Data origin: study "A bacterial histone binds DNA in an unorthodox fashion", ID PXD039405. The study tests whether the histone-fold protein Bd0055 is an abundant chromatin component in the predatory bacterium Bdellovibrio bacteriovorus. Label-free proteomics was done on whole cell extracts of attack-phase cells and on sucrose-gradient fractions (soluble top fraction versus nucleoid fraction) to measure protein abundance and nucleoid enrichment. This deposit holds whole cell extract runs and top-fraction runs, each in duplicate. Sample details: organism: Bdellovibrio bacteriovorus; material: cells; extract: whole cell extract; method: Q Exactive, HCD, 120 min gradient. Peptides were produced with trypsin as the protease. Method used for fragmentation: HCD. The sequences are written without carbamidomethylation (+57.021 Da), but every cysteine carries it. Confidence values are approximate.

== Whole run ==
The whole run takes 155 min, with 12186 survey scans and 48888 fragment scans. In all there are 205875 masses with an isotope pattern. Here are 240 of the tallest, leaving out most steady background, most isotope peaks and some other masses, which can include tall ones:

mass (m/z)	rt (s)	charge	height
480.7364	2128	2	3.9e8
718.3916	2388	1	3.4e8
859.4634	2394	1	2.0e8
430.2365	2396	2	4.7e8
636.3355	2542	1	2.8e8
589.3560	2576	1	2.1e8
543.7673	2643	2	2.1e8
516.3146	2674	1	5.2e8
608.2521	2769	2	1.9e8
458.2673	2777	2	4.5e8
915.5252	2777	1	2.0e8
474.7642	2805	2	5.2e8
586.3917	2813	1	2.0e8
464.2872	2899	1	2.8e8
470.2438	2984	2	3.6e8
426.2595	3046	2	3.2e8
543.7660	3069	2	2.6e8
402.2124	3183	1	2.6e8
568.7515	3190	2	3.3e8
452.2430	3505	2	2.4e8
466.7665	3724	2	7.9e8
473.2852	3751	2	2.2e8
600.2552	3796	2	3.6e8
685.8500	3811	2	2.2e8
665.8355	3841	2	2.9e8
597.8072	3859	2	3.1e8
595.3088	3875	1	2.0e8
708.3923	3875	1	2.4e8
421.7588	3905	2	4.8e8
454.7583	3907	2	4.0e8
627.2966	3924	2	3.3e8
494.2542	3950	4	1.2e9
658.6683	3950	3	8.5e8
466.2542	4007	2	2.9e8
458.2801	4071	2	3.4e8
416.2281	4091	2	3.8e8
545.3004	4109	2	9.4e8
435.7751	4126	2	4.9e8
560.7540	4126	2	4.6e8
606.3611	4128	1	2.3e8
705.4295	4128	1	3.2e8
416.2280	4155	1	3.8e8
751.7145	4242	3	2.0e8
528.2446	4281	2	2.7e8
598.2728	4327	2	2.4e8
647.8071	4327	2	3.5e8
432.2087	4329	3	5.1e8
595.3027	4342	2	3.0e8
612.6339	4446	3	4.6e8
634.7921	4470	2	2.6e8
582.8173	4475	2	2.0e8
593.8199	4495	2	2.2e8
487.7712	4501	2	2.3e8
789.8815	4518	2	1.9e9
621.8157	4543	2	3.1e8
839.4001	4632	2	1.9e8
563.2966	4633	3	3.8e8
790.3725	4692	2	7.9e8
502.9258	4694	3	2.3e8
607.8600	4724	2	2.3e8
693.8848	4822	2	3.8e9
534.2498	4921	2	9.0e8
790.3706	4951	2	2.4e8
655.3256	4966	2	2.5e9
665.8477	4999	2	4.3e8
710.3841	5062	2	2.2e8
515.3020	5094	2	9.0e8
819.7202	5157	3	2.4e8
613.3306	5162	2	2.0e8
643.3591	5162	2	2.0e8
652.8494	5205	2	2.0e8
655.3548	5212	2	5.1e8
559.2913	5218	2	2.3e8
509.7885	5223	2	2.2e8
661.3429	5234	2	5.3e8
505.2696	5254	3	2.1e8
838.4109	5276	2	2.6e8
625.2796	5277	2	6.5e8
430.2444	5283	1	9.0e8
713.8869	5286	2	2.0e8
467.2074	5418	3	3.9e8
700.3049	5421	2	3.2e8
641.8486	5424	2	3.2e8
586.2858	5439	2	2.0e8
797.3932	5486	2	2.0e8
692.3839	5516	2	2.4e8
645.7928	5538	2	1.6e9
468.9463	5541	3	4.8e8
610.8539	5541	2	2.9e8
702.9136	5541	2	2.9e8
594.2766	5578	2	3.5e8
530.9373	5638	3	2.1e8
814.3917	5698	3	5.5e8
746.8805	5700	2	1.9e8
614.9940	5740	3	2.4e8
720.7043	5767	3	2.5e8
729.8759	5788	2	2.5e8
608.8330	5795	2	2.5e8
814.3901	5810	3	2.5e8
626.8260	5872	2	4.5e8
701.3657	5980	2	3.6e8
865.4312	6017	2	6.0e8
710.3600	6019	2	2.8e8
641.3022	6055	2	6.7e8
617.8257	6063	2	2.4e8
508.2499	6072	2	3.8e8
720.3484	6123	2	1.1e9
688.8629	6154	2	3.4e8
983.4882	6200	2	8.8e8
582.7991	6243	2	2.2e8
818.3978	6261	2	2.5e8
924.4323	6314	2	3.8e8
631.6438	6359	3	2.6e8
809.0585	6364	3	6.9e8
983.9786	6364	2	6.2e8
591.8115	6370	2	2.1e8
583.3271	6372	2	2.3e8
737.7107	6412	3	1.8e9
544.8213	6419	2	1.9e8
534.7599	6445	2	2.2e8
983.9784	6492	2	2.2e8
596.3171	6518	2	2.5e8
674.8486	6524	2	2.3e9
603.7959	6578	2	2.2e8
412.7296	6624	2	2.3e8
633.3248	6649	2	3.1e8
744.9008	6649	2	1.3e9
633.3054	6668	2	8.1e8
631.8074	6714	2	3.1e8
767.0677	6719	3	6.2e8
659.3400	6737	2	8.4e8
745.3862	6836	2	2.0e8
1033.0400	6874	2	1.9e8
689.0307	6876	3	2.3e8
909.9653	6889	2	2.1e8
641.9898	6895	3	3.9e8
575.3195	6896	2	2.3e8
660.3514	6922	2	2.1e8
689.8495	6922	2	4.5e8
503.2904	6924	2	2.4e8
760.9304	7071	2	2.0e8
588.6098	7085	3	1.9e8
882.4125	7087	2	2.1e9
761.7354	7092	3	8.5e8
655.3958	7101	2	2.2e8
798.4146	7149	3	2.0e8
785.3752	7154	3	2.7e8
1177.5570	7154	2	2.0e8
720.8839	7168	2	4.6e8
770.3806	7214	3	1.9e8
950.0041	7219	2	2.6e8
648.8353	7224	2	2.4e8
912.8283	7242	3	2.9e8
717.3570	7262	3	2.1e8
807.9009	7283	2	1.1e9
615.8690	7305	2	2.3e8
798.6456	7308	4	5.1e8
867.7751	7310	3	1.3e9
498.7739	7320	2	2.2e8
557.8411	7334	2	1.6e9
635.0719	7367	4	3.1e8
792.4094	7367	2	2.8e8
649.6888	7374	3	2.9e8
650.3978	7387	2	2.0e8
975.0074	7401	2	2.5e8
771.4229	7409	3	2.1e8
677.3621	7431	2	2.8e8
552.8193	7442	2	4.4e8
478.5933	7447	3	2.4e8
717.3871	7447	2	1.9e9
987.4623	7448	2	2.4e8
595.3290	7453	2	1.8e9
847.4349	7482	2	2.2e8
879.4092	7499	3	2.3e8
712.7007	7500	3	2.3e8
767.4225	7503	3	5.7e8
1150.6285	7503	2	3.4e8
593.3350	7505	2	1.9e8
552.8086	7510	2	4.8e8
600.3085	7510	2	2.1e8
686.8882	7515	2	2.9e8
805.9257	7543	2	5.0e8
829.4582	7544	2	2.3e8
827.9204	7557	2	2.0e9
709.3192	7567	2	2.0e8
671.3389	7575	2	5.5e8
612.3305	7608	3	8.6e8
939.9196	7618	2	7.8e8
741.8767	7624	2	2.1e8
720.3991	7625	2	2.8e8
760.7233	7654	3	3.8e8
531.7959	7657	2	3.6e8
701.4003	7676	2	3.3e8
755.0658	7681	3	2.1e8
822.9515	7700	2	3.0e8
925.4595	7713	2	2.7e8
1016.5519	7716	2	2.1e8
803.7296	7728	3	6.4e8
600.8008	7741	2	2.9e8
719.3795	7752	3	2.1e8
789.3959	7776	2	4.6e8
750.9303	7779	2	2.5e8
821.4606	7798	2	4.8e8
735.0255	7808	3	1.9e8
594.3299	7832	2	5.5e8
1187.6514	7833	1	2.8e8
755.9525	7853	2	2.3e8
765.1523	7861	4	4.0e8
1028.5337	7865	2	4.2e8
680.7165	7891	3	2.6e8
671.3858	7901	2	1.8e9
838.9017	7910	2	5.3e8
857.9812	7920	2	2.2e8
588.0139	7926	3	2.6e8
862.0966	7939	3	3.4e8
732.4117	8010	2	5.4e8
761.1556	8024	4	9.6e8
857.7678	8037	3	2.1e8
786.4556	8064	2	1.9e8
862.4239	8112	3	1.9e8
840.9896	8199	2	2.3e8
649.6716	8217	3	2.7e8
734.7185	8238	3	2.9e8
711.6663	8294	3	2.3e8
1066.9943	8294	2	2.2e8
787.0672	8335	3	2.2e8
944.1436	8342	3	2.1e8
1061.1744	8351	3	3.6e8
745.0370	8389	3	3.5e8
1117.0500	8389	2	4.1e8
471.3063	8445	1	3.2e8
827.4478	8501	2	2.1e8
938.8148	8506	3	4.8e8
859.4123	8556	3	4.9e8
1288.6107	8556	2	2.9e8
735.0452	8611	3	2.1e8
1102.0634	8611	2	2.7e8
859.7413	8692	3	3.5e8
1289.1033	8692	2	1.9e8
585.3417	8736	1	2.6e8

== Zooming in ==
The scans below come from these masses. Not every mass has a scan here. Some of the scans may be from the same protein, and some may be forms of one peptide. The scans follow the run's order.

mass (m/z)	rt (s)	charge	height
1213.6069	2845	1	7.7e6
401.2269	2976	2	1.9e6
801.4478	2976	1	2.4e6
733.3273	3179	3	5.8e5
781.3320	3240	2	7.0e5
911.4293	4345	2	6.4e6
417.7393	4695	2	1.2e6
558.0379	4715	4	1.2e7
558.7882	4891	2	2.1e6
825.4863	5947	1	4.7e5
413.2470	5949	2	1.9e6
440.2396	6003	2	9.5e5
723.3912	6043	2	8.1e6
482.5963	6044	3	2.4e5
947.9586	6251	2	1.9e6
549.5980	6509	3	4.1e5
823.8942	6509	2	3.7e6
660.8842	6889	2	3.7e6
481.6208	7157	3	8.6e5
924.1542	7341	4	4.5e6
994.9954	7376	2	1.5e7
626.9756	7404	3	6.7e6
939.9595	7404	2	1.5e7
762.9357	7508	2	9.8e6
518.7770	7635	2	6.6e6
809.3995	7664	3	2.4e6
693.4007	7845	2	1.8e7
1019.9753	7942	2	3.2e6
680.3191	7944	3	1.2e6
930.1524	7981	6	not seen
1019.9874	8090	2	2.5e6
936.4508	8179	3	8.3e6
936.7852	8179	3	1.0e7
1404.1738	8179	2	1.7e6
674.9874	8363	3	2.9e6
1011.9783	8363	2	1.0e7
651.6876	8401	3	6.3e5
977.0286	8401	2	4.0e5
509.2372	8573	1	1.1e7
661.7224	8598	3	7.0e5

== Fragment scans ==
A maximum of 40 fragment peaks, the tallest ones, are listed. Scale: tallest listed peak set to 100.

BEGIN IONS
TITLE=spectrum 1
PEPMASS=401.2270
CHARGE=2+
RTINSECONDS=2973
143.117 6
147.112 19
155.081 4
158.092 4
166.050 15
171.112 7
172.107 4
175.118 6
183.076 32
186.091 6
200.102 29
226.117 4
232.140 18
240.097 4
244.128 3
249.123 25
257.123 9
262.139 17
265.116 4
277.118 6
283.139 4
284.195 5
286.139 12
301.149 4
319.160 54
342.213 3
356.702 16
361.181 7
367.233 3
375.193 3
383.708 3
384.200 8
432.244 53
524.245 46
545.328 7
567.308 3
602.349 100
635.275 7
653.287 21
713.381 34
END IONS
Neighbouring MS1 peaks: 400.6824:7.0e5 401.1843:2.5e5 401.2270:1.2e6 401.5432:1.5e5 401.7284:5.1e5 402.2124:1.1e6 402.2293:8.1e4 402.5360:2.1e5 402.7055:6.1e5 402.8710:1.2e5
Fragment ions: {"GI-CO internal": 143.117, "y1": 147.112, "GI internal": 171.112, "a2": 172.107, "b2-NH3": 183.076, "b2": 200.102, "b3-NH3": 240.097, "y2-H2O": 244.128, "b3": 257.123, "y2": 262.139, "GIL internal": 284.195, "LGD internal": 286.139, "y3-H2O": 301.149, "y3": 319.160, "y7-H2O++": 356.702, "y4": 432.244, "y5": 545.328, "y6": 602.349, "y7-NH3": 713.381}
Peptide call: AQGILGDK (prob. 99%)
From: ABC-type organic solvent transporter, solute-binding periplasmic protein (Bd3120, Q6MIN3)

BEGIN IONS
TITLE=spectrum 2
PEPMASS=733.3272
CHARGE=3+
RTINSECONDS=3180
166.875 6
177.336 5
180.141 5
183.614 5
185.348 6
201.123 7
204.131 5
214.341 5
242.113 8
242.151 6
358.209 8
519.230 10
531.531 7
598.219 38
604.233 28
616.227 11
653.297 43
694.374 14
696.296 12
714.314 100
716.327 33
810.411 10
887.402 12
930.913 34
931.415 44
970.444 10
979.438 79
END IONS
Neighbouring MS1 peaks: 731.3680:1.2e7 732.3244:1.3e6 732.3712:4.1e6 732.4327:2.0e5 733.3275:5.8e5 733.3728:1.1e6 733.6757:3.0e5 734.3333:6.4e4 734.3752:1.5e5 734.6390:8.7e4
Fragment ions: -
Peptide call: no confident match

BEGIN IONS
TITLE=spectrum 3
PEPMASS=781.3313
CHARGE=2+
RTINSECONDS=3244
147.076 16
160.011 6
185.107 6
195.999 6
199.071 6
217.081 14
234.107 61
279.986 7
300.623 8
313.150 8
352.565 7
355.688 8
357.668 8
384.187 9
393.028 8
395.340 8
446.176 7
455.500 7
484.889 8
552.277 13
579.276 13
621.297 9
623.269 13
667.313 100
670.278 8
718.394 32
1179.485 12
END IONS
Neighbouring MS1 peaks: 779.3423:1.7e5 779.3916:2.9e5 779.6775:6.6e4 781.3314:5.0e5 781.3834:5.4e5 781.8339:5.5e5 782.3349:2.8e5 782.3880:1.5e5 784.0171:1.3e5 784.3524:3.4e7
Fragment ions: -
Peptide call: unassigned

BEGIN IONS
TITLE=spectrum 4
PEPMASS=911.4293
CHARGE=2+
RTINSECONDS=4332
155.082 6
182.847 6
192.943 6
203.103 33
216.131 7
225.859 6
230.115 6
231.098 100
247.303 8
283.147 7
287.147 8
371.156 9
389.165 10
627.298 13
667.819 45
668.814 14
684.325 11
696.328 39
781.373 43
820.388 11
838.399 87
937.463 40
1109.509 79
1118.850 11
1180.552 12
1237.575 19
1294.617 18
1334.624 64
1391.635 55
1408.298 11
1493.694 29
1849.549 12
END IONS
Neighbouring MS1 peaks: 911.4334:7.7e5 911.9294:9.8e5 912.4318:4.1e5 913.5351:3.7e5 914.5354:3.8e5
Fragment ions: {"GP internal": 155.082, "a2": 203.103, "b2": 231.098, "y5": 627.298, "y14++": 667.819, "y6": 684.325, "y15++": 696.328, "y7": 781.373, "y8-H2O": 820.388, "y8": 838.399, "y9": 937.463, "y11": 1109.509, "y12": 1180.552, "y13": 1237.575, "y14": 1334.624, "y15": 1391.635}
Peptide call: TEVTGPGAGDVGPGSYTEK (prob. 99%)
From: ABC-type organic solvent transporter, solute-binding periplasmic protein (Bd3120, Q6MIN3)

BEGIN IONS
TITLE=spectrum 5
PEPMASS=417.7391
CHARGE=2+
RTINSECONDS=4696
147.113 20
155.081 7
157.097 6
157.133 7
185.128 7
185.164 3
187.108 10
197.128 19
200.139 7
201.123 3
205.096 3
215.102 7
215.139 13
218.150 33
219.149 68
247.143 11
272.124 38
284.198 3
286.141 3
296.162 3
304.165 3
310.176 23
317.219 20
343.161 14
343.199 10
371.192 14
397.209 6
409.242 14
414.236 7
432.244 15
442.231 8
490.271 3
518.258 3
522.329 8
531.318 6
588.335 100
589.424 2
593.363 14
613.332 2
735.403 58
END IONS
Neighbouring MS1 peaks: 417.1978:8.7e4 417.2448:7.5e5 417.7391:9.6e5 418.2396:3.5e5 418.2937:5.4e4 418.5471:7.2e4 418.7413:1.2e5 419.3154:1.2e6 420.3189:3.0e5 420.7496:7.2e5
Fragment ions: {"y1": 147.113, "GV internal": 157.097, "VD-CO internal": 187.108, "y2-H2O": 200.139, "y2-NH3": 201.123, "FG internal": 205.096, "VD internal": 215.102, "y2": 218.150, "a2": 219.149, "b2": 247.143, "GVD internal": 272.124, "DVA internal": 286.141, "b3": 304.165, "y3": 317.219, "GVDV internal": 371.192, "y4-H2O": 414.236, "y4": 432.244, "b5": 518.258, "y5": 531.318, "y6": 588.335, "y7": 735.403}
Peptide call: VFGVDVAK (prob. 99%)
From: Putative ATP-binding component of a transport system (yadG, Q6ML88)

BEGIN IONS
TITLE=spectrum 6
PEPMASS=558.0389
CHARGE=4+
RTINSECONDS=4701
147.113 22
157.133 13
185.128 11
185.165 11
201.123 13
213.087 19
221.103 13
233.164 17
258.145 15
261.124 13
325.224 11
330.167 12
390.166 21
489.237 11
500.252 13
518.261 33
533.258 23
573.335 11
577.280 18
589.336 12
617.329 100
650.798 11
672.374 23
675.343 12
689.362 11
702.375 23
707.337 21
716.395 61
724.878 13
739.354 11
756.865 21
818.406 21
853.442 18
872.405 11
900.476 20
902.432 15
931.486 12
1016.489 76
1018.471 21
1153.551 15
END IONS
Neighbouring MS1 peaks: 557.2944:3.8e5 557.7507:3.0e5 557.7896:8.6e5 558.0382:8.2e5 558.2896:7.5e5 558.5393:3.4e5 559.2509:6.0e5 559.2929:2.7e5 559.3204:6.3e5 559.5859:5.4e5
Fragment ions: -
Peptide call: no reliable match

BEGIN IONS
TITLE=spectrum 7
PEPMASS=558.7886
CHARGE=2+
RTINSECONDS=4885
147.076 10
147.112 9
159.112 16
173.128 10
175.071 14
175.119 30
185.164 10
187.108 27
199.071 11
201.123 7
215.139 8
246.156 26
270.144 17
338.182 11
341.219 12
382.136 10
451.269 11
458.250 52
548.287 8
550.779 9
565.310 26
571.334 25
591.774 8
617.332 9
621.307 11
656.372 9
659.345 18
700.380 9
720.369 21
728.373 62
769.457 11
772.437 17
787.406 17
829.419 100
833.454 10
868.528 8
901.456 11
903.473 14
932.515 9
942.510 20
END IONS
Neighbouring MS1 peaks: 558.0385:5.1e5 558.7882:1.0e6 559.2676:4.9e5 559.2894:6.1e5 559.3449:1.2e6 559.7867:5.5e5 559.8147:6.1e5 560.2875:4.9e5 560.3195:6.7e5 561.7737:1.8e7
Fragment ions: {"a2": 147.076, "SL-CO internal": 173.128, "b2": 175.071, "y1": 175.119, "SL internal": 201.123, "LT internal": 215.139, "b3-H2O": 270.144, "y2": 338.182, "y3": 451.269, "y4-NH3": 548.287, "y4": 565.310, "y5": 728.373, "y6": 829.419, "y7": 942.510}
Peptide call: SSLTYNLYR (prob. 99%)
From: ABC-type organic solvent transporter, solute-binding periplasmic protein (Bd3120, Q6MIN3)

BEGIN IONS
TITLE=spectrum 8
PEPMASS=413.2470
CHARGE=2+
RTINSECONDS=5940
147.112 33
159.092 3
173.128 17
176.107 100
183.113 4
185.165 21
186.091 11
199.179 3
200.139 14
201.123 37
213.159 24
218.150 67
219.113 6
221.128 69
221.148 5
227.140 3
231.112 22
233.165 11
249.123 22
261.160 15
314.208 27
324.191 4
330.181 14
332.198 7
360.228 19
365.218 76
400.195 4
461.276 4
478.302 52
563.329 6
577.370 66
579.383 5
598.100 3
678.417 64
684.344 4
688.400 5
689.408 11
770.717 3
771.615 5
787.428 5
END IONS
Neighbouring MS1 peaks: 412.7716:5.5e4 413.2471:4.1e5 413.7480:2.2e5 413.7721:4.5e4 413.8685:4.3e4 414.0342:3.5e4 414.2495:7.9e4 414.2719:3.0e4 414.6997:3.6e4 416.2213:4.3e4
Fragment ions: {"y1": 147.112, "VL-CO internal": 185.165, "y2-H2O": 200.139, "y2-NH3": 201.123, "VL internal": 213.159, "y2": 218.150, "FA internal": 219.113, "a2": 221.128, "b2-H2O": 231.112, "LF-CO internal": 233.165, "b2": 249.123, "LF internal": 261.160, "TVL internal": 314.208, "b3-H2O": 330.181, "LFA internal": 332.198, "VLF internal": 360.228, "y3": 365.218, "b4": 461.276, "y4": 478.302, "y5": 577.370, "y6": 678.417}
Peptide call: FTVLFAK (prob. 99%)
From: ABC-type organic solvent transporter, solute-binding periplasmic protein (Bd3120, Q6MIN3)

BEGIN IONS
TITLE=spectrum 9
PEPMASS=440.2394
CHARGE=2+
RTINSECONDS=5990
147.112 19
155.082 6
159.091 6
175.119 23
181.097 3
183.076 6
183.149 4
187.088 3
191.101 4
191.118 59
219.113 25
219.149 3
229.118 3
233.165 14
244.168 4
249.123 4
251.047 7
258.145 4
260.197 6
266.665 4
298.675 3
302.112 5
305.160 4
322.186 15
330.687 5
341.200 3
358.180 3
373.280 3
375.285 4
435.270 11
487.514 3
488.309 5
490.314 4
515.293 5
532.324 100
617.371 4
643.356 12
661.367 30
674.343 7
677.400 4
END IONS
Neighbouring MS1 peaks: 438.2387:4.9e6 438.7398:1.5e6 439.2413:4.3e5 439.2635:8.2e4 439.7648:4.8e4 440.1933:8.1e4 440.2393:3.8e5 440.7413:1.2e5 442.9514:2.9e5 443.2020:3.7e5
Fragment ions: {"y1": 175.119, "a2": 191.118, "b2": 219.113, "y4++": 266.665, "y2-NH3": 305.160, "y2": 322.186, "y3": 435.270, "y4-NH3": 515.293, "y4": 532.324, "y5-H2O": 643.356, "y5": 661.367}
Peptide call: AFEPLFR (prob. 99%)
From: Putative hemolysins (hylB, Q6ML51)

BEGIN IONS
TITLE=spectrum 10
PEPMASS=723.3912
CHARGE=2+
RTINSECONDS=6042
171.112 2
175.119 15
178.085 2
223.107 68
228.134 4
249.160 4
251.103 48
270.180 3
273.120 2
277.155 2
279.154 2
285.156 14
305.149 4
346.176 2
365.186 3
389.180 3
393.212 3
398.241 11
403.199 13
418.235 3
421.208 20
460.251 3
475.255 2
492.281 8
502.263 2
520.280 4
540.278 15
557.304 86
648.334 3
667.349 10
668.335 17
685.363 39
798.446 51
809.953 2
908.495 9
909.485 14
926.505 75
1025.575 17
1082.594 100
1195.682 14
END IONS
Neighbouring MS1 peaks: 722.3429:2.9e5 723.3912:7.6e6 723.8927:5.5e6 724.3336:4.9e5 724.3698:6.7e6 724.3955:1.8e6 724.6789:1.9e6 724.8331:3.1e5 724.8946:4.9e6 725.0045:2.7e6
Fragment ions: {"IG internal": 171.112, "y1": 175.119, "a2": 223.107, "VQ internal": 228.134, "YI-CO internal": 249.160, "b2": 251.103, "IGV internal": 270.180, "y2-NH3": 273.120, "YI internal": 277.155, "GVQ internal": 285.156, "b3-H2O": 346.176, "a4": 393.212, "IGVQ internal": 398.241, "b4-H2O": 403.199, "b4": 421.208, "y4": 460.251, "a5": 492.281, "b5-H2O": 502.263, "b5": 520.280, "y5-NH3": 540.278, "y5": 557.304, "b6": 648.334, "y6-H2O": 667.349, "y6-NH3": 668.335, "y6": 685.363, "y7": 798.446, "y8-H2O": 908.495, "y8-NH3": 909.485, "y8": 926.505, "y9": 1025.575, "y10": 1082.594, "y11": 1195.682}
Peptide call: SYIGVQIQPGLDR (prob. 99%)
From: ABC-type organic solvent transporter, solute-binding periplasmic protein (Bd3120, Q6MIN3)

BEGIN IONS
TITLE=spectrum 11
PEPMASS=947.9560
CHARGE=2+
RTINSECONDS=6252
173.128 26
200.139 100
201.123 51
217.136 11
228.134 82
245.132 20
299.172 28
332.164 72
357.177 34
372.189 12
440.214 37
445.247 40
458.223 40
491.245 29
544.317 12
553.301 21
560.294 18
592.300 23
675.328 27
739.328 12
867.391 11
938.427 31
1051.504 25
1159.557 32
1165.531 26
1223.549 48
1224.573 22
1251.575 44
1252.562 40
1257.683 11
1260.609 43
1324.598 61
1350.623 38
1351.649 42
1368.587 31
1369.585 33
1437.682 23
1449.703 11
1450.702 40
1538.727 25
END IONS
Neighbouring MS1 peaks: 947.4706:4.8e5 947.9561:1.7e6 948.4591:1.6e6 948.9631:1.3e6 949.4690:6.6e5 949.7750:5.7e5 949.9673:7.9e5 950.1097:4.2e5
Fragment ions: {"a2": 200.139, "b2": 228.134, "b3": 357.177, "y3-H2O": 372.189, "b4-H2O": 440.214, "b4": 458.223, "y4": 491.245, "b5-H2O": 553.301, "y5": 592.300, "y6-CH4SO": 675.328, "y6": 739.328, "y7": 867.391, "y8": 938.427, "y9": 1051.504, "y11-CH4SO": 1159.557, "y11": 1223.549, "y12-CH4SO": 1260.609, "y12": 1324.598, "y13": 1437.682, "y14": 1538.727}
Peptide call: NIETLTGDLAQM(+15.99)TTENK (prob. 99%)
From: ABC-type organic solvent transporter, solute-binding periplasmic protein (Bd3120, Q6MIN3)

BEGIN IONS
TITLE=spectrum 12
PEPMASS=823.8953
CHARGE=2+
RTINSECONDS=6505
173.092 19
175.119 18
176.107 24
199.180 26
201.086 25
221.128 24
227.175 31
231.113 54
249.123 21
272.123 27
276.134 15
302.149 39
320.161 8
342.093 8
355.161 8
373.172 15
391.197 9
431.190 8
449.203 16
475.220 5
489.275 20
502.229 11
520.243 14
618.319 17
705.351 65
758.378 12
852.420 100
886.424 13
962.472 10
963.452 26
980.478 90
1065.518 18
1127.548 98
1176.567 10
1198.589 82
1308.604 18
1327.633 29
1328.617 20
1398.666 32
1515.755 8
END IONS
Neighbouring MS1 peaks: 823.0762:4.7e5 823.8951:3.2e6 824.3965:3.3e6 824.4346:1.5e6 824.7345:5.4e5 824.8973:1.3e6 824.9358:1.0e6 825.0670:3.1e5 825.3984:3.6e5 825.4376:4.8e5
Fragment ions: {"TA internal": 173.092, "y1": 175.119, "AE internal": 201.086, "a2": 221.128, "b2-H2O": 231.113, "b2": 249.123, "AEA internal": 272.123, "FQ internal": 276.134, "b3-H2O": 302.149, "b3": 320.161, "TAEA internal": 373.172, "b4-H2O": 431.190, "b4": 449.203, "y4": 489.275, "b5-H2O": 502.229, "b5": 520.243, "y5": 618.319, "y6": 705.351, "y7": 852.420, "y8-H2O": 962.472, "y8-NH3": 963.452, "y8": 980.478, "y9": 1127.548, "y10": 1198.589, "y11": 1327.633, "y12": 1398.666}
Peptide call: FTAEAFQFSETNVR (prob. 99%)
From: ABC-type organic solvent transporter, solute-binding periplasmic protein (Bd3120, Q6MIN3)

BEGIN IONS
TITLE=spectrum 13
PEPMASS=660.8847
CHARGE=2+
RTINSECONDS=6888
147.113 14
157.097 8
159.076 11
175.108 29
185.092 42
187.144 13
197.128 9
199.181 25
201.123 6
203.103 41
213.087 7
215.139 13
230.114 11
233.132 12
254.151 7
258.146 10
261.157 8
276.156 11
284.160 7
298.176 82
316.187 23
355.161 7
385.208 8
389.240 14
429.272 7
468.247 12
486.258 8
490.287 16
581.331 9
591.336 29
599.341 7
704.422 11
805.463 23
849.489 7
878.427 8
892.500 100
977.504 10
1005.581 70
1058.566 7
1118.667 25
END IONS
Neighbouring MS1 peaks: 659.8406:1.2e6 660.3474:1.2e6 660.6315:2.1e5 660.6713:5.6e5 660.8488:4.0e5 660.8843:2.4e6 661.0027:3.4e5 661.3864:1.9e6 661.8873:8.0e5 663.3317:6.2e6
Fragment ions: {"y1": 147.113, "a2": 175.108, "b2-H2O": 185.092, "TI-CO internal": 187.144, "TI-H2O internal": 197.128, "IS internal": 201.123, "b2": 203.103, "TI internal": 215.139, "y2-H2O": 258.146, "y2": 276.156, "b3-H2O": 298.176, "b3": 316.187, "y3": 389.240, "b4": 429.272, "y4": 490.287, "y5": 591.336, "b6-H2O": 599.341, "y6": 704.422, "y7": 805.463, "y8": 892.500, "y9": 1005.581, "y10": 1118.667}
Peptide call: TTIISTITTLEK (prob. 99%)
From: Putative ATP-binding component of a transport system (yadG, Q6ML88)

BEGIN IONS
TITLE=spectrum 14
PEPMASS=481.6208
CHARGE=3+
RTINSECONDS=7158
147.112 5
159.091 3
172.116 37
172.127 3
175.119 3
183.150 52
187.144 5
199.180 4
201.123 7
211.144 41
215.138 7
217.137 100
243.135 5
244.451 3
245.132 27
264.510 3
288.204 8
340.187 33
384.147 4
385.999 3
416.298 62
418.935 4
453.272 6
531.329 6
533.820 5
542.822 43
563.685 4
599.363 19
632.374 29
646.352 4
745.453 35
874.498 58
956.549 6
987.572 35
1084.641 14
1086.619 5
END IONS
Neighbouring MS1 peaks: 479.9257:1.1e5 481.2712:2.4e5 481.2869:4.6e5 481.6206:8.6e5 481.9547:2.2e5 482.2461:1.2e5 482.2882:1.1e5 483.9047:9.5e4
Fragment ions: {"y1": 147.112, "LP-CO internal": 183.150, "IT-CO internal": 187.144, "LP internal": 211.144, "IT internal": 215.138, "a2": 217.137, "LE internal": 243.135, "b2": 245.132, "PLE internal": 340.187, "y3": 416.298, "LPLE internal": 453.272, "y4": 531.329, "y9-H2O++": 533.820, "y9++": 542.822, "y10++": 599.363, "y5": 632.374, "y6": 745.453, "y7": 874.498, "y8": 987.572, "y9": 1084.641}
Peptide call: MILPLEITDLRK picked at isotope +1 (prob. 99%)
From: Putative ATP-binding component of a transport system (yadG, Q6ML88)

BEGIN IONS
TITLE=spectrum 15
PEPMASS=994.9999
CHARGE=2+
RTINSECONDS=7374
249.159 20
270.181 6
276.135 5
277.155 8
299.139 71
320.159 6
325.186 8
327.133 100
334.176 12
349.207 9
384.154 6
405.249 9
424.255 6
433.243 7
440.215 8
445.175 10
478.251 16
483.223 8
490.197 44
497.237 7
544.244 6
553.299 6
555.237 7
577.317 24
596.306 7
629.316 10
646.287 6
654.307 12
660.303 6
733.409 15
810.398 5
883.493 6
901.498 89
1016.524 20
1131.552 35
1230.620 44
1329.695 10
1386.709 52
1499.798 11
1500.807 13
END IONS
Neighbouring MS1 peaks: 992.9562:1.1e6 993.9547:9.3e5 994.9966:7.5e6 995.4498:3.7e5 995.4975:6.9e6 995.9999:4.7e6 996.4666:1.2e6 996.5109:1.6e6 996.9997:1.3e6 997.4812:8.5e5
Fragment ions: {"YI-CO internal": 249.159, "IGV internal": 270.181, "YI internal": 277.155, "a2": 299.139, "PAGV internal": 325.186, "b2": 327.133, "YIG internal": 334.176, "y3": 349.207, "PAGVV internal": 424.255, "YIGV internal": 433.243, "YYI internal": 440.215, "y4": 478.251, "b3": 490.197, "YYIG internal": 497.237, "PAGVVE internal": 553.299, "y5": 577.317, "b5": 660.303, "y7": 733.409, "y9-H2O": 883.493, "y9": 901.498, "y10": 1016.524, "y11": 1131.552, "y12": 1230.620, "y13": 1329.695, "y14": 1386.709, "y15": 1499.798, "y15 isotope": 1500.807}
Peptide call: YYYIGVVDDPAGVVETTK (prob. 99%)
From: ABC-type organic solvent transporter, solute-binding periplasmic protein (Bd3120, Q6MIN3)

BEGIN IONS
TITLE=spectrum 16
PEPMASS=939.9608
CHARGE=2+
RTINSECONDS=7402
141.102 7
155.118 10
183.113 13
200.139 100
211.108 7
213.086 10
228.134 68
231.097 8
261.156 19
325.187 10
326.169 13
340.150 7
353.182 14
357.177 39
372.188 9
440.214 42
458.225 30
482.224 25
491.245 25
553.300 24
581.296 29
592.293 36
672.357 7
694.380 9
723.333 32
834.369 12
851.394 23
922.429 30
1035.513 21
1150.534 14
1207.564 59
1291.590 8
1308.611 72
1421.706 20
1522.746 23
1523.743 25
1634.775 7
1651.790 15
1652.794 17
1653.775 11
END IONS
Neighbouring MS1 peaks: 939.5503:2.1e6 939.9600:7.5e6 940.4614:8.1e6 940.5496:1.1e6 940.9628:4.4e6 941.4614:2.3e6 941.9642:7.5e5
Relative to scan 11, this peptide measures about 15.99 Da lighter. Recurring here: that scan's b2, b3, b4, y4 and y5. Shifted by that mass: that scan's y6 to 723.333, y7 to 851.394, y8 to 922.429, y9 to 1035.513, y11 to 1207.564.
Fragment ions: {"a2": 200.139, "b2-NH3": 211.108, "ET-H2O internal": 213.086, "b2": 228.134, "ET internal": 231.097, "y2": 261.156, "b3-NH3": 340.150, "b3": 357.177, "y3-H2O": 372.188, "b4-H2O": 440.214, "b4": 458.225, "y4": 491.245, "b5-H2O": 553.300, "y5": 592.293, "b6": 672.357, "y6": 723.333, "y7-NH3": 834.369, "y7": 851.394, "y8": 922.429, "y9": 1035.513, "y10": 1150.534, "y11": 1207.564, "y12-NH3": 1291.590, "y12": 1308.611, "y13": 1421.706, "y14": 1522.746, "y14 isotope": 1523.743, "y15": 1651.790, "y15 isotope": 1652.794}
Peptide call: NIETLTGDLAQMTTENK (prob. 99%)
From: ABC-type organic solvent transporter, solute-binding periplasmic protein (Bd3120, Q6MIN3)

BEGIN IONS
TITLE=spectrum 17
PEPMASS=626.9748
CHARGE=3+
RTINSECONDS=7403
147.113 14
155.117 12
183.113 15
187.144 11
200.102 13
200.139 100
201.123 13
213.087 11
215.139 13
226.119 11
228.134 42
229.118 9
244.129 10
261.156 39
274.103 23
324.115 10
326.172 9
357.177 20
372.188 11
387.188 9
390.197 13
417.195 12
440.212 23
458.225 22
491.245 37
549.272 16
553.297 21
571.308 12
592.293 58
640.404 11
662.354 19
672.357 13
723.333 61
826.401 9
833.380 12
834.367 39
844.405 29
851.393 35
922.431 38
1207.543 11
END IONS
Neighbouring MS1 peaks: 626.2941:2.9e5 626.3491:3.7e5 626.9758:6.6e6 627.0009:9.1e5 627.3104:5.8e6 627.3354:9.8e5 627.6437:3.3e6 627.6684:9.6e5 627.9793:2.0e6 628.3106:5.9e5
Same neutral mass as scan 16, in a different charge state and at about the same time. Recurring here: that scan's b4, b6, y2, y4, y5, y6, y7 and y8.
Fragment ions: {"y1": 147.113, "TL-CO internal": 187.144, "AQ internal": 200.102, "a2": 200.139, "DL-CO internal": 201.123, "TL internal": 215.139, "b2": 228.134, "DL internal": 229.118, "y2-NH3": 244.129, "y2": 261.156, "TGD internal": 274.103, "b3": 357.177, "y3-H2O": 372.188, "LTGD internal": 387.188, "y3": 390.197, "y7-H2O++": 417.195, "b4-H2O": 440.212, "b4": 458.225, "y4": 491.245, "b5-H2O": 553.297, "b5": 571.308, "y5": 592.293, "b6": 672.357, "y6": 723.333, "y15++": 826.401, "y7-H2O": 833.380, "y7-NH3": 834.367, "b8": 844.405, "y7": 851.393, "y8": 922.431}
Peptide call: NIETLTGDLAQMTTENK (prob. 99%)
From: ABC-type organic solvent transporter, solute-binding periplasmic protein (Bd3120, Q6MIN3)

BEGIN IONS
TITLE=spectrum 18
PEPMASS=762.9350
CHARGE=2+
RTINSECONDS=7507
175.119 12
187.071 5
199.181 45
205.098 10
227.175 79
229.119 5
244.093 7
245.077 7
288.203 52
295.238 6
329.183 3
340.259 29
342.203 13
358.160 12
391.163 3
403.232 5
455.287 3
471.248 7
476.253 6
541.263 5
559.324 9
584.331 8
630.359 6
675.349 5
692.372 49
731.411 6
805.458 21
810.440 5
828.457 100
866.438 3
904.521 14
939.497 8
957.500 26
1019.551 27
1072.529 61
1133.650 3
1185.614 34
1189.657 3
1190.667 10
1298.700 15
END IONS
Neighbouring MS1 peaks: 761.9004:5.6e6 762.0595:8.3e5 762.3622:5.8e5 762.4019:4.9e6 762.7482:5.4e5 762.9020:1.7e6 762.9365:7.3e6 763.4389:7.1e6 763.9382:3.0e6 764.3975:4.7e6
Fragment ions: {"y1": 175.119, "a2": 199.181, "b2": 227.175, "LD internal": 229.119, "DE internal": 245.077, "y2": 288.203, "TAGV internal": 329.183, "b3": 340.259, "LLD internal": 342.203, "LDE internal": 358.160, "y3": 403.232, "LLLD internal": 455.287, "LLDE internal": 471.248, "PTAGVD internal": 541.263, "y5": 559.324, "y6": 630.359, "y7": 731.411, "y8-H2O": 810.440, "y8": 828.457, "y9-H2O": 939.497, "y9": 957.500, "y10": 1072.529, "y11": 1185.614, "y12": 1298.700}
Peptide call: LLLLDEPTAGVDIR (prob. 99%)
From: Putative ATP-binding component of a transport system (yadG, Q6ML88)

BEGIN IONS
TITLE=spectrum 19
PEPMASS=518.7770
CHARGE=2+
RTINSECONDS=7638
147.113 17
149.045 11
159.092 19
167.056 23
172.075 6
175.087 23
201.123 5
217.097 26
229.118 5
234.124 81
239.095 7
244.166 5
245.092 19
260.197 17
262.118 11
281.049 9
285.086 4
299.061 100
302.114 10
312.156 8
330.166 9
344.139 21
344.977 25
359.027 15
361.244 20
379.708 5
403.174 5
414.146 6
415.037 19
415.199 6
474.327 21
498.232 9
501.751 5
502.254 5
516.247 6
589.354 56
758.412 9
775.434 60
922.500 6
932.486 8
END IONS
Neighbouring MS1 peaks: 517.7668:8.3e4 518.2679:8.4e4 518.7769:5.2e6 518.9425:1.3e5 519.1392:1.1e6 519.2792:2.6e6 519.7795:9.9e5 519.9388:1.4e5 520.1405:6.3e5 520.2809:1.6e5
Fragment ions: {"y1": 147.113, "imm W": 159.092, "DL-CO internal": 201.123, "DL internal": 229.118, "a2": 234.124, "b2-NH3": 245.092, "y2": 260.197, "b2": 262.118, "WD internal": 302.114, "DLT-H2O internal": 312.156, "DLT internal": 330.166, "y3": 361.244, "y6-NH3++": 379.708, "WDL internal": 415.199, "y4": 474.327, "WDLT internal": 516.247, "y5": 589.354, "y6-NH3": 758.412, "y6": 775.434, "y7": 922.500}
Peptide call: NFWDLTLK (prob. 99%)
From: ABC-type organic solvent transporter, solute-binding periplasmic protein (Bd3120, Q6MIN3)

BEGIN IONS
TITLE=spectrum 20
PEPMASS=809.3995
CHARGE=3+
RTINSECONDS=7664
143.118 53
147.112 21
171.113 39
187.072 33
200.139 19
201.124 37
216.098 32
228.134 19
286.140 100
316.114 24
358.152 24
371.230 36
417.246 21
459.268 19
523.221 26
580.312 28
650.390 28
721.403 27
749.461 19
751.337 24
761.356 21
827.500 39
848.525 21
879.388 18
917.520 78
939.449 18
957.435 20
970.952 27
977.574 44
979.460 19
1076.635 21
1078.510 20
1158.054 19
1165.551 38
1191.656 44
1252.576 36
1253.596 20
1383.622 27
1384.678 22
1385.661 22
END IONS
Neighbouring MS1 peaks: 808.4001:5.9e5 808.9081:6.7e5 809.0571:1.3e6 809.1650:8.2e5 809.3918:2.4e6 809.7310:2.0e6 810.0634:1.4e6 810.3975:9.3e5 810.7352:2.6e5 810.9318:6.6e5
Fragment ions: {"a2": 143.118, "y1": 147.112, "b2": 171.113, "b3": 286.140, "y4": 523.221, "y6": 751.337, "y7": 879.388}
Peptide call: IGDIVDDIHGITANLQEVM(+15.99)NDK (prob. 90%)
From: ABC-type organic solvent transporter, solute-binding periplasmic protein (Bd3120, Q6MIN3)

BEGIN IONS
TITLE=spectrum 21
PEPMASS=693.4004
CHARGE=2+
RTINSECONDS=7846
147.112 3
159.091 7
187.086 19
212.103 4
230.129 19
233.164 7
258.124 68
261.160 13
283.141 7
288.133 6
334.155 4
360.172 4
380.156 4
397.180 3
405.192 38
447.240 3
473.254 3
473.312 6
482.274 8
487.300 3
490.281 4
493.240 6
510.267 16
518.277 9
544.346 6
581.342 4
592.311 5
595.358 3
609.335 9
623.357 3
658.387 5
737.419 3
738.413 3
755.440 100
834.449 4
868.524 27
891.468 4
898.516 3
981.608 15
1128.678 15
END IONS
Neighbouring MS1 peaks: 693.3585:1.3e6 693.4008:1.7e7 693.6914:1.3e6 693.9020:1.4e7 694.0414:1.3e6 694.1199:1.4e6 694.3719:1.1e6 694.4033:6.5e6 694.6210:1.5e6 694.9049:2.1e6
Fragment ions: {"y1": 147.112, "imm W": 159.091, "PN internal": 212.103, "a2": 230.129, "FL-CO internal": 233.164, "b2": 258.124, "FL internal": 261.160, "PNA internal": 283.141, "WF internal": 334.155, "PNAGG internal": 397.180, "b3": 405.192, "WFL internal": 447.240, "y5": 473.312, "a4": 490.281, "PNAGGL internal": 510.267, "b4": 518.277, "y6": 544.346, "y7": 658.387, "y8-NH3": 738.413, "y8": 755.440, "y9": 868.524, "y10": 981.608, "y11": 1128.678}
Peptide call: AWFLLPNAGGLVK (prob. 99%)
From: ABC-type organic solvent transporter, solute-binding periplasmic protein (Bd3120, Q6MIN3)

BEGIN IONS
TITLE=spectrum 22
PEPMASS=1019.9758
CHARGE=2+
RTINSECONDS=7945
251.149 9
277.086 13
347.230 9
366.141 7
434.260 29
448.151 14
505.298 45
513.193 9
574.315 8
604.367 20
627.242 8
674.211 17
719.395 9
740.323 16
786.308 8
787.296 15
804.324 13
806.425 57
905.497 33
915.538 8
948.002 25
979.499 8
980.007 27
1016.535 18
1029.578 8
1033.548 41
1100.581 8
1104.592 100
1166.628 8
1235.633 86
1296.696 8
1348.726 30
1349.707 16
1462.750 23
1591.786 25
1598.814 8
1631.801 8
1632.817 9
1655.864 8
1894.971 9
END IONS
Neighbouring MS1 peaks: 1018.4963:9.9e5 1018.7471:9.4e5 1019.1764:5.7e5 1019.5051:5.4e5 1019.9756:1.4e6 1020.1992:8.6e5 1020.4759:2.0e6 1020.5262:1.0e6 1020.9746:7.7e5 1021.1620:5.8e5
Fragment ions: {"M(+15.99)E internal": 277.086, "y3": 347.230, "y4": 434.260, "b5": 448.151, "y5": 505.298, "b6-CH4SO": 513.193, "y6": 604.367, "b7-CH4SO": 627.242, "b7-NH3": 674.211, "y7": 719.395, "b8-CH4SO": 740.323, "b8-H2O": 786.308, "b8-NH3": 787.296, "b8": 804.324, "y8": 806.425, "y9": 905.497, "y10-NH3": 1016.535, "y10": 1033.548, "y11": 1104.592, "y12": 1235.633, "y13": 1348.726, "y14": 1462.750, "y15": 1591.786}
Peptide call: DGAGM(+15.99)ENLMAQVSDVASSLK (prob. 99%)
From: ABC-type organic solvent transporter, solute-binding periplasmic protein (Bd3120, Q6MIN3)

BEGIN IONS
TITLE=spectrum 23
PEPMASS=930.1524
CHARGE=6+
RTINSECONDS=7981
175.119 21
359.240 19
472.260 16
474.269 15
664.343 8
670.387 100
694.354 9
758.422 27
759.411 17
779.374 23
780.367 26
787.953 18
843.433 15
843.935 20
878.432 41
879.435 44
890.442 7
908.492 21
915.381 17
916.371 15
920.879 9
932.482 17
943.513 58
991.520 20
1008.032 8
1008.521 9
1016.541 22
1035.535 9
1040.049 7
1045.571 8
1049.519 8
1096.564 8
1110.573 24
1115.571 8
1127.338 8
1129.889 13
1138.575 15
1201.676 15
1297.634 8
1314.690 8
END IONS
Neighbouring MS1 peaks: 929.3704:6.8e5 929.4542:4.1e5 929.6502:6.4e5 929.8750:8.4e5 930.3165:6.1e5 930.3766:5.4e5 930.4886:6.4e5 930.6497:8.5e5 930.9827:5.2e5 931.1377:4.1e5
Fragment ions: -
Peptide call: unidentified

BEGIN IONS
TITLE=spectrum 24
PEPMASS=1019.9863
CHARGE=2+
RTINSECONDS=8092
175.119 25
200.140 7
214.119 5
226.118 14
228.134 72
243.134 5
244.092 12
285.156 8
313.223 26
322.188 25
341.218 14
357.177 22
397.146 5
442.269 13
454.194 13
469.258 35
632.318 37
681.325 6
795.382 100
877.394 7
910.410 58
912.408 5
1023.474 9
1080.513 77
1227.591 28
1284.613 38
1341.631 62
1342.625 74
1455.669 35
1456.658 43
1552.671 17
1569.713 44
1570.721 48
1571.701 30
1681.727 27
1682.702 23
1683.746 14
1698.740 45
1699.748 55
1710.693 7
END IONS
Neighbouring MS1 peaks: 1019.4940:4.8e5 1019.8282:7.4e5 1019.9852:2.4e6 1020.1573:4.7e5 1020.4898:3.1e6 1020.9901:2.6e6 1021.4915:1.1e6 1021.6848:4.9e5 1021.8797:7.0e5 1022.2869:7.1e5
Fragment ions: {"y1": 175.119, "a3": 200.140, "b3": 228.134, "IE internal": 243.134, "EN internal": 244.092, "a4": 313.223, "y2": 322.188, "b4": 341.218, "IEN internal": 357.177, "y3": 469.258, "y4": 632.318, "b7-NH3": 681.325, "y5": 795.382, "y6": 910.410, "y8": 1080.513, "y9": 1227.591, "y10": 1284.613, "y11": 1341.631, "y11 isotope": 1342.625, "y12": 1455.669, "y13-NH3": 1552.671, "y13": 1569.713, "b15": 1570.721, "y14-NH3": 1681.727, "y14": 1698.740, "y14 isotope": 1699.748}
Peptide call: GGLIENNGGFGIDYYFFR (prob. 99%)
From: ABC-type organic solvent transporter, solute-binding periplasmic protein (Bd3120, Q6MIN3)

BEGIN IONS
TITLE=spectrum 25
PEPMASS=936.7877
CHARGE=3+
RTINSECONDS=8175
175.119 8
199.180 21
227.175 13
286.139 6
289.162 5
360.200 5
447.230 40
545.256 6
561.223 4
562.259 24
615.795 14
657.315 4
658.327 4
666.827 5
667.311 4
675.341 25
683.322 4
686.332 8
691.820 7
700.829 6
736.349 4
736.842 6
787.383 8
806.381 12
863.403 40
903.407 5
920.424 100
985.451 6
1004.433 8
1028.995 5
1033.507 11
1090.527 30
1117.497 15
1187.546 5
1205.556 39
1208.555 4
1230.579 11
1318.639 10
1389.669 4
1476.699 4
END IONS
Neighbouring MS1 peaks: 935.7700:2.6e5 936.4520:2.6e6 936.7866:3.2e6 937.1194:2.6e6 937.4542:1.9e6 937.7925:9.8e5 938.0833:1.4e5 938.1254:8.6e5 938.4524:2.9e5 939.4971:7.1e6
Fragment ions: {"y1": 175.119, "a2": 199.180, "b2": 227.175, "IDG internal": 286.139, "y2": 289.162, "y3": 360.200, "y4": 447.230, "y5": 562.259, "y6": 675.341, "b6": 686.332, "b7": 787.383, "y7": 806.381, "y8": 863.403, "y9": 920.424, "b9-H2O": 985.451, "y10": 1033.507, "y11": 1090.527, "b10": 1117.497, "y12-H2O": 1187.546, "y12": 1205.556, "b11": 1230.579, "y13": 1318.639, "y14": 1389.669, "y15": 1476.699}
Peptide call: LISDEQTSENLTSAIDGLGGMLDSANR picked at isotope +1 (prob. 99%)
From: ABC-type organic solvent transporter, solute-binding periplasmic protein (Bd3120, Q6MIN3)

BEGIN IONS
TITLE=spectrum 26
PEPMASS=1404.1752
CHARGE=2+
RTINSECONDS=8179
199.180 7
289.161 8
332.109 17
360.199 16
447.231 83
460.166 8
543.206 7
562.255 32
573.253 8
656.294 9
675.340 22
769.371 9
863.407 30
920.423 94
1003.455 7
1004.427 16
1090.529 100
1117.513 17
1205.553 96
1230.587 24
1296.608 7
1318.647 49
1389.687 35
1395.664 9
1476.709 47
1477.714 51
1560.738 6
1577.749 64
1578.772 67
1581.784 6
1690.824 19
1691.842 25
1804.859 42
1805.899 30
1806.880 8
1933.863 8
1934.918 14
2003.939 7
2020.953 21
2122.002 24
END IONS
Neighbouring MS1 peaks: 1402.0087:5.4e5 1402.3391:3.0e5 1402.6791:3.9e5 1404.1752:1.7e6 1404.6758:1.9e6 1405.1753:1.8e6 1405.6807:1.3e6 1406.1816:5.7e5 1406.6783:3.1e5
Fragment ions: {"a2": 199.180, "y2": 289.161, "SDE internal": 332.109, "y3": 360.199, "y4": 447.231, "SDEQ internal": 460.166, "y5": 562.255, "y6": 675.340, "b7-H2O": 769.371, "y8": 863.407, "y9": 920.423, "b9": 1003.455, "y11": 1090.529, "y12": 1205.553, "b11": 1230.587, "y13": 1318.647, "y14": 1389.687, "parent-NH3++": 1395.664, "y15": 1476.709, "y15 isotope": 1477.714, "y16-NH3": 1560.738, "y16": 1577.749, "y17": 1690.824, "y20-NH3": 2003.939, "y20": 2020.953, "y21": 2122.002}
Peptide call: LISDEQTSENLTSAIDGLGGMLDSANR (prob. 99%)
From: ABC-type organic solvent transporter, solute-binding periplasmic protein (Bd3120, Q6MIN3)

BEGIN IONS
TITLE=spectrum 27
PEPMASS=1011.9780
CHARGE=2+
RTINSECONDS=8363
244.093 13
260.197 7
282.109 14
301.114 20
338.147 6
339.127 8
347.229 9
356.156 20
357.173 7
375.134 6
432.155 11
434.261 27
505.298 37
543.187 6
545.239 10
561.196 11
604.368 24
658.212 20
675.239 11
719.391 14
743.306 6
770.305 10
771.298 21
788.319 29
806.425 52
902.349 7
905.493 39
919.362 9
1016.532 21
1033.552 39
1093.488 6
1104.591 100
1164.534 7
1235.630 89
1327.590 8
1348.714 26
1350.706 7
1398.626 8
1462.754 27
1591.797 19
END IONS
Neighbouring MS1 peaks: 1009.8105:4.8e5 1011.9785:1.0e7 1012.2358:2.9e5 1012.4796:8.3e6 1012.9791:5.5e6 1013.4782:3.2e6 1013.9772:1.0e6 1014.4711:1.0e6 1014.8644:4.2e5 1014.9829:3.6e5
Compared with scan 22, this peptide measures about 16.00 Da lighter. Shared peaks include that scan's y8, y9, y10, y11, y12, y13, y14 and y15. Shifted by that mass: scan 22's b5 to 432.155, b8 to 788.319.
Fragment ions: {"b3": 244.093, "y2": 260.197, "b4": 301.114, "y3": 347.229, "MEN internal": 375.134, "b5": 432.155, "y4": 434.261, "y5": 505.298, "b6-H2O": 543.187, "b6": 561.196, "y6": 604.368, "b7-NH3": 658.212, "b7": 675.239, "y7": 719.391, "b8-NH3": 771.298, "b8": 788.319, "y8": 806.425, "y9": 905.493, "b9": 919.362, "y10-NH3": 1016.532, "y10": 1033.552, "y11": 1104.591, "y12": 1235.630, "y13": 1348.714, "y14": 1462.754, "y15": 1591.797}
Peptide call: DGAGMENLMAQVSDVASSLK (prob. 99%)
From: ABC-type organic solvent transporter, solute-binding periplasmic protein (Bd3120, Q6MIN3)

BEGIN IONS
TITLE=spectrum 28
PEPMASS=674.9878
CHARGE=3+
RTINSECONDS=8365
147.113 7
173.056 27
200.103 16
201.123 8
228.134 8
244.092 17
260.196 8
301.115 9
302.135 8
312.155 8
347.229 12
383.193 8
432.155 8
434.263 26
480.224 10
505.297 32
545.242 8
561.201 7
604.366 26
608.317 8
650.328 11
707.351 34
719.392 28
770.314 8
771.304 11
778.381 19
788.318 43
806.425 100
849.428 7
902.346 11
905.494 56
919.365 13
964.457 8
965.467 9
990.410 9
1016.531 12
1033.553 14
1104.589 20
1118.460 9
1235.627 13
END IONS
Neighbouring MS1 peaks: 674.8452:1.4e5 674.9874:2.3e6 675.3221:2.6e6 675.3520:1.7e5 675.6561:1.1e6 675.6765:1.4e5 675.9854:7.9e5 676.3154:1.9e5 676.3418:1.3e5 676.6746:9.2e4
Same neutral mass as scan 27, at another charge and at about the same time. Shared peaks include that scan's y5, y6, y7, y8, y9, y10, y11 and y12.
Fragment ions: {"y1": 147.113, "b2": 173.056, "AQ internal": 200.103, "SL internal": 201.123, "NL internal": 228.134, "b3": 244.092, "y2": 260.196, "b4": 301.115, "VSD internal": 302.135, "y3": 347.229, "b5": 432.155, "y4": 434.263, "y5": 505.297, "b6": 561.201, "y6": 604.366, "y7": 719.392, "b8-H2O": 770.314, "b8-NH3": 771.304, "b8": 788.318, "y8": 806.425, "b9-NH3": 902.346, "y9": 905.494, "b9": 919.365, "b10": 990.410, "y10-NH3": 1016.531, "y10": 1033.553, "y11": 1104.589, "b11": 1118.460, "y12": 1235.627}
Peptide call: DGAGMENLMAQVSDVASSLK (prob. 99%)
From: ABC-type organic solvent transporter, solute-binding periplasmic protein (Bd3120, Q6MIN3)
Another precursor seems to contribute: EVTALLAYAEDAAGGLMSSR, 3+, precursor 675.67. Ions: y4 480.224, y6 650.328, y7 707.351, y9 849.428, y10 964.457

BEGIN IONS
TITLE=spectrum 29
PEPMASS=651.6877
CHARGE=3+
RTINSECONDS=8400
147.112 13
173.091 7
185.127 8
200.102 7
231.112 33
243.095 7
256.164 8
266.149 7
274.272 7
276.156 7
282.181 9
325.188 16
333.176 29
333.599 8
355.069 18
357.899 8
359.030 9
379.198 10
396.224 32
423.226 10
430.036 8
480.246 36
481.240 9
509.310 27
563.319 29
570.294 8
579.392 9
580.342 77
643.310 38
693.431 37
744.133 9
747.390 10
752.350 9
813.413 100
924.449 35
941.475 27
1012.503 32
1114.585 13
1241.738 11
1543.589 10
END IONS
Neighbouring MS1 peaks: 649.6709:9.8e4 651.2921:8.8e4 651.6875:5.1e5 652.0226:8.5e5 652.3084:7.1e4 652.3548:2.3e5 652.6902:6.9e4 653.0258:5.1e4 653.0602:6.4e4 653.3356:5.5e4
Fragment ions: {"y1": 147.112, "TA internal": 173.091, "LA internal": 185.127, "AQ internal": 200.102, "AIA internal": 256.164, "y2": 276.156, "PLA internal": 282.181, "b3": 325.188, "y3": 333.176, "b4-NH3": 379.198, "b4": 396.224, "y4": 480.246, "b5": 509.310, "b6-NH3": 563.319, "b6": 580.342, "y5": 643.310, "b7": 693.431, "y7": 813.413, "y8-NH3": 924.449, "y8": 941.475, "y9": 1012.503}
Peptide call: NPLAIALFTAQGLYFGEK (prob. 99%)
From: Putative hemolysins (hylB, Q6ML51)

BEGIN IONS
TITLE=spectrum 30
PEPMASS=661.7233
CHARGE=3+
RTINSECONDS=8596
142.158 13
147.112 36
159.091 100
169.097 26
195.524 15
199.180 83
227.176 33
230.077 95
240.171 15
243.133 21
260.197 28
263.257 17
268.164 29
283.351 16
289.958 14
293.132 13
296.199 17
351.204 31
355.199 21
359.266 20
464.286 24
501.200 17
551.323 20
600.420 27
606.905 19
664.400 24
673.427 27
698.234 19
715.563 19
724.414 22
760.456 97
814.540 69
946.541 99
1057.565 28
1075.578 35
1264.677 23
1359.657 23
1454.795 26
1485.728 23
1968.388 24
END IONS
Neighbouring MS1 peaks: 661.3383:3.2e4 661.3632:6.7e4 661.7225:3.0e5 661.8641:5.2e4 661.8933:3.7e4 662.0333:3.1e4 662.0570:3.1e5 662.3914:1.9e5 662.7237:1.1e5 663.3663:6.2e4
Fragment ions: {"y1": 147.112, "imm W": 159.091, "PA internal": 169.097, "a2": 199.180, "b2": 227.176, "LE internal": 243.133, "y2": 260.197, "PAV internal": 268.164, "b3-H2O": 296.199, "SPAV internal": 355.199, "y3": 359.266, "b5-H2O": 464.286, "b7-H2O": 664.400, "y6": 673.427, "y7": 760.456, "y8": 946.541, "y9-H2O": 1057.565, "y9": 1075.578}
Peptide call: LLSPAVTILEWSTNVVLK (prob. 90%)
From: Putative hemolysins (hylB, Q6ML51)

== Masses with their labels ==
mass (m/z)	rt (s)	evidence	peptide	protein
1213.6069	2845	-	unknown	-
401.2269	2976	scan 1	AQGILGDK	ABC-type organic solvent transporter, solute-binding periplasmic protein (Q6MIN3)
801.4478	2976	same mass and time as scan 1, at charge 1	AQGILGDK	ABC-type organic solvent transporter, solute-binding periplasmic protein (Q6MIN3)
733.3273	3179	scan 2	unknown	-
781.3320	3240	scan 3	unknown	-
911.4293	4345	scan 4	TEVTGPGAGDVGPGSYTEK	ABC-type organic solvent transporter, solute-binding periplasmic protein (Q6MIN3)
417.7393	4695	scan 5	VFGVDVAK	yadG
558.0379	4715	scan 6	unknown	-
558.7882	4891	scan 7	SSLTYNLYR	ABC-type organic solvent transporter, solute-binding periplasmic protein (Q6MIN3)
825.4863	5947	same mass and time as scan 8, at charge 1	FTVLFAK	ABC-type organic solvent transporter, solute-binding periplasmic protein (Q6MIN3)
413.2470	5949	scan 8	FTVLFAK	ABC-type organic solvent transporter, solute-binding periplasmic protein (Q6MIN3)
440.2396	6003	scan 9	AFEPLFR	hylB
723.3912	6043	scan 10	SYIGVQIQPGLDR	ABC-type organic solvent transporter, solute-binding periplasmic protein (Q6MIN3)
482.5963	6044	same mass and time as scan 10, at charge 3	SYIGVQIQPGLDR	ABC-type organic solvent transporter, solute-binding periplasmic protein (Q6MIN3)
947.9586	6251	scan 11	NIETLTGDLAQM(+15.99)TTENK	ABC-type organic solvent transporter, solute-binding periplasmic protein (Q6MIN3)
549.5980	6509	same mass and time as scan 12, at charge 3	FTAEAFQFSETNVR	ABC-type organic solvent transporter, solute-binding periplasmic protein (Q6MIN3)
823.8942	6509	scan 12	FTAEAFQFSETNVR	ABC-type organic solvent transporter, solute-binding periplasmic protein (Q6MIN3)
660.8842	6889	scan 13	TTIISTITTLEK	yadG
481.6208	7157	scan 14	MILPLEITDLRK picked at isotope +1	yadG
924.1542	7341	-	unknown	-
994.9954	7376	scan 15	YYYIGVVDDPAGVVETTK	ABC-type organic solvent transporter, solute-binding periplasmic protein (Q6MIN3)
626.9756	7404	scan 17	NIETLTGDLAQMTTENK	ABC-type organic solvent transporter, solute-binding periplasmic protein (Q6MIN3)
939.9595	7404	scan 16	NIETLTGDLAQMTTENK	ABC-type organic solvent transporter, solute-binding periplasmic protein (Q6MIN3)
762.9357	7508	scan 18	LLLLDEPTAGVDIR	yadG
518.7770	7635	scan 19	NFWDLTLK	ABC-type organic solvent transporter, solute-binding periplasmic protein (Q6MIN3)
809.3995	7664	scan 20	IGDIVDDIHGITANLQEVM(+15.99)NDK	ABC-type organic solvent transporter, solute-binding periplasmic protein (Q6MIN3)
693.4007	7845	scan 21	AWFLLPNAGGLVK	ABC-type organic solvent transporter, solute-binding periplasmic protein (Q6MIN3)
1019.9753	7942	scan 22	DGAGM(+15.99)ENLMAQVSDVASSLK	ABC-type organic solvent transporter, solute-binding periplasmic protein (Q6MIN3)
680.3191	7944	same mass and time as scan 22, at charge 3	DGAGM(+15.99)ENLMAQVSDVASSLK	ABC-type organic solvent transporter, solute-binding periplasmic protein (Q6MIN3)
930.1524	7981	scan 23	unknown	-
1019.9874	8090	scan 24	GGLIENNGGFGIDYYFFR	ABC-type organic solvent transporter, solute-binding periplasmic protein (Q6MIN3)
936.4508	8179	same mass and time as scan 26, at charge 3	LISDEQTSENLTSAIDGLGGMLDSANR	ABC-type organic solvent transporter, solute-binding periplasmic protein (Q6MIN3)
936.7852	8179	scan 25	LISDEQTSENLTSAIDGLGGMLDSANR picked at isotope +1	ABC-type organic solvent transporter, solute-binding periplasmic protein (Q6MIN3)
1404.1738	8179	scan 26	LISDEQTSENLTSAIDGLGGMLDSANR	ABC-type organic solvent transporter, solute-binding periplasmic protein (Q6MIN3)
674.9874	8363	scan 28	DGAGMENLMAQVSDVASSLK	ABC-type organic solvent transporter, solute-binding periplasmic protein (Q6MIN3)
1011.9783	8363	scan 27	DGAGMENLMAQVSDVASSLK	ABC-type organic solvent transporter, solute-binding periplasmic protein (Q6MIN3)
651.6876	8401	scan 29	NPLAIALFTAQGLYFGEK	hylB
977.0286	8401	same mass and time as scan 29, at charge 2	NPLAIALFTAQGLYFGEK	hylB
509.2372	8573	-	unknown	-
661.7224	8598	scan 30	LLSPAVTILEWSTNVVLK	hylB

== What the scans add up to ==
- Scans 1, 4, 7, 8, 10, 11, 12, 15, 16, 17, 19, 20, 21, 22, 24, 25, 26, 27 and 28: 14 peptides of ABC-type organic solvent transporter, solute-binding periplasmic protein (Bd3120, Q6MIN3). These scans cover residues 42-54, 100-107, 132-151, 177-193, 196-217, 253-279, 299-348, 357-389 and 394-416 of its 458 residues.
- Scans 5, 13, 14 and 18: 4 peptides of Putative ATP-binding component of a transport system (yadG, Q6ML88). These scans cover residues 1-12, 46-57, 65-72 and 156-169 of its 305 residues.
- Scans 9, 29 and 30: 3 peptides of Putative hemolysins (hylB, Q6ML51). These scans cover residues 128-163 and 277-283 of its 343 residues.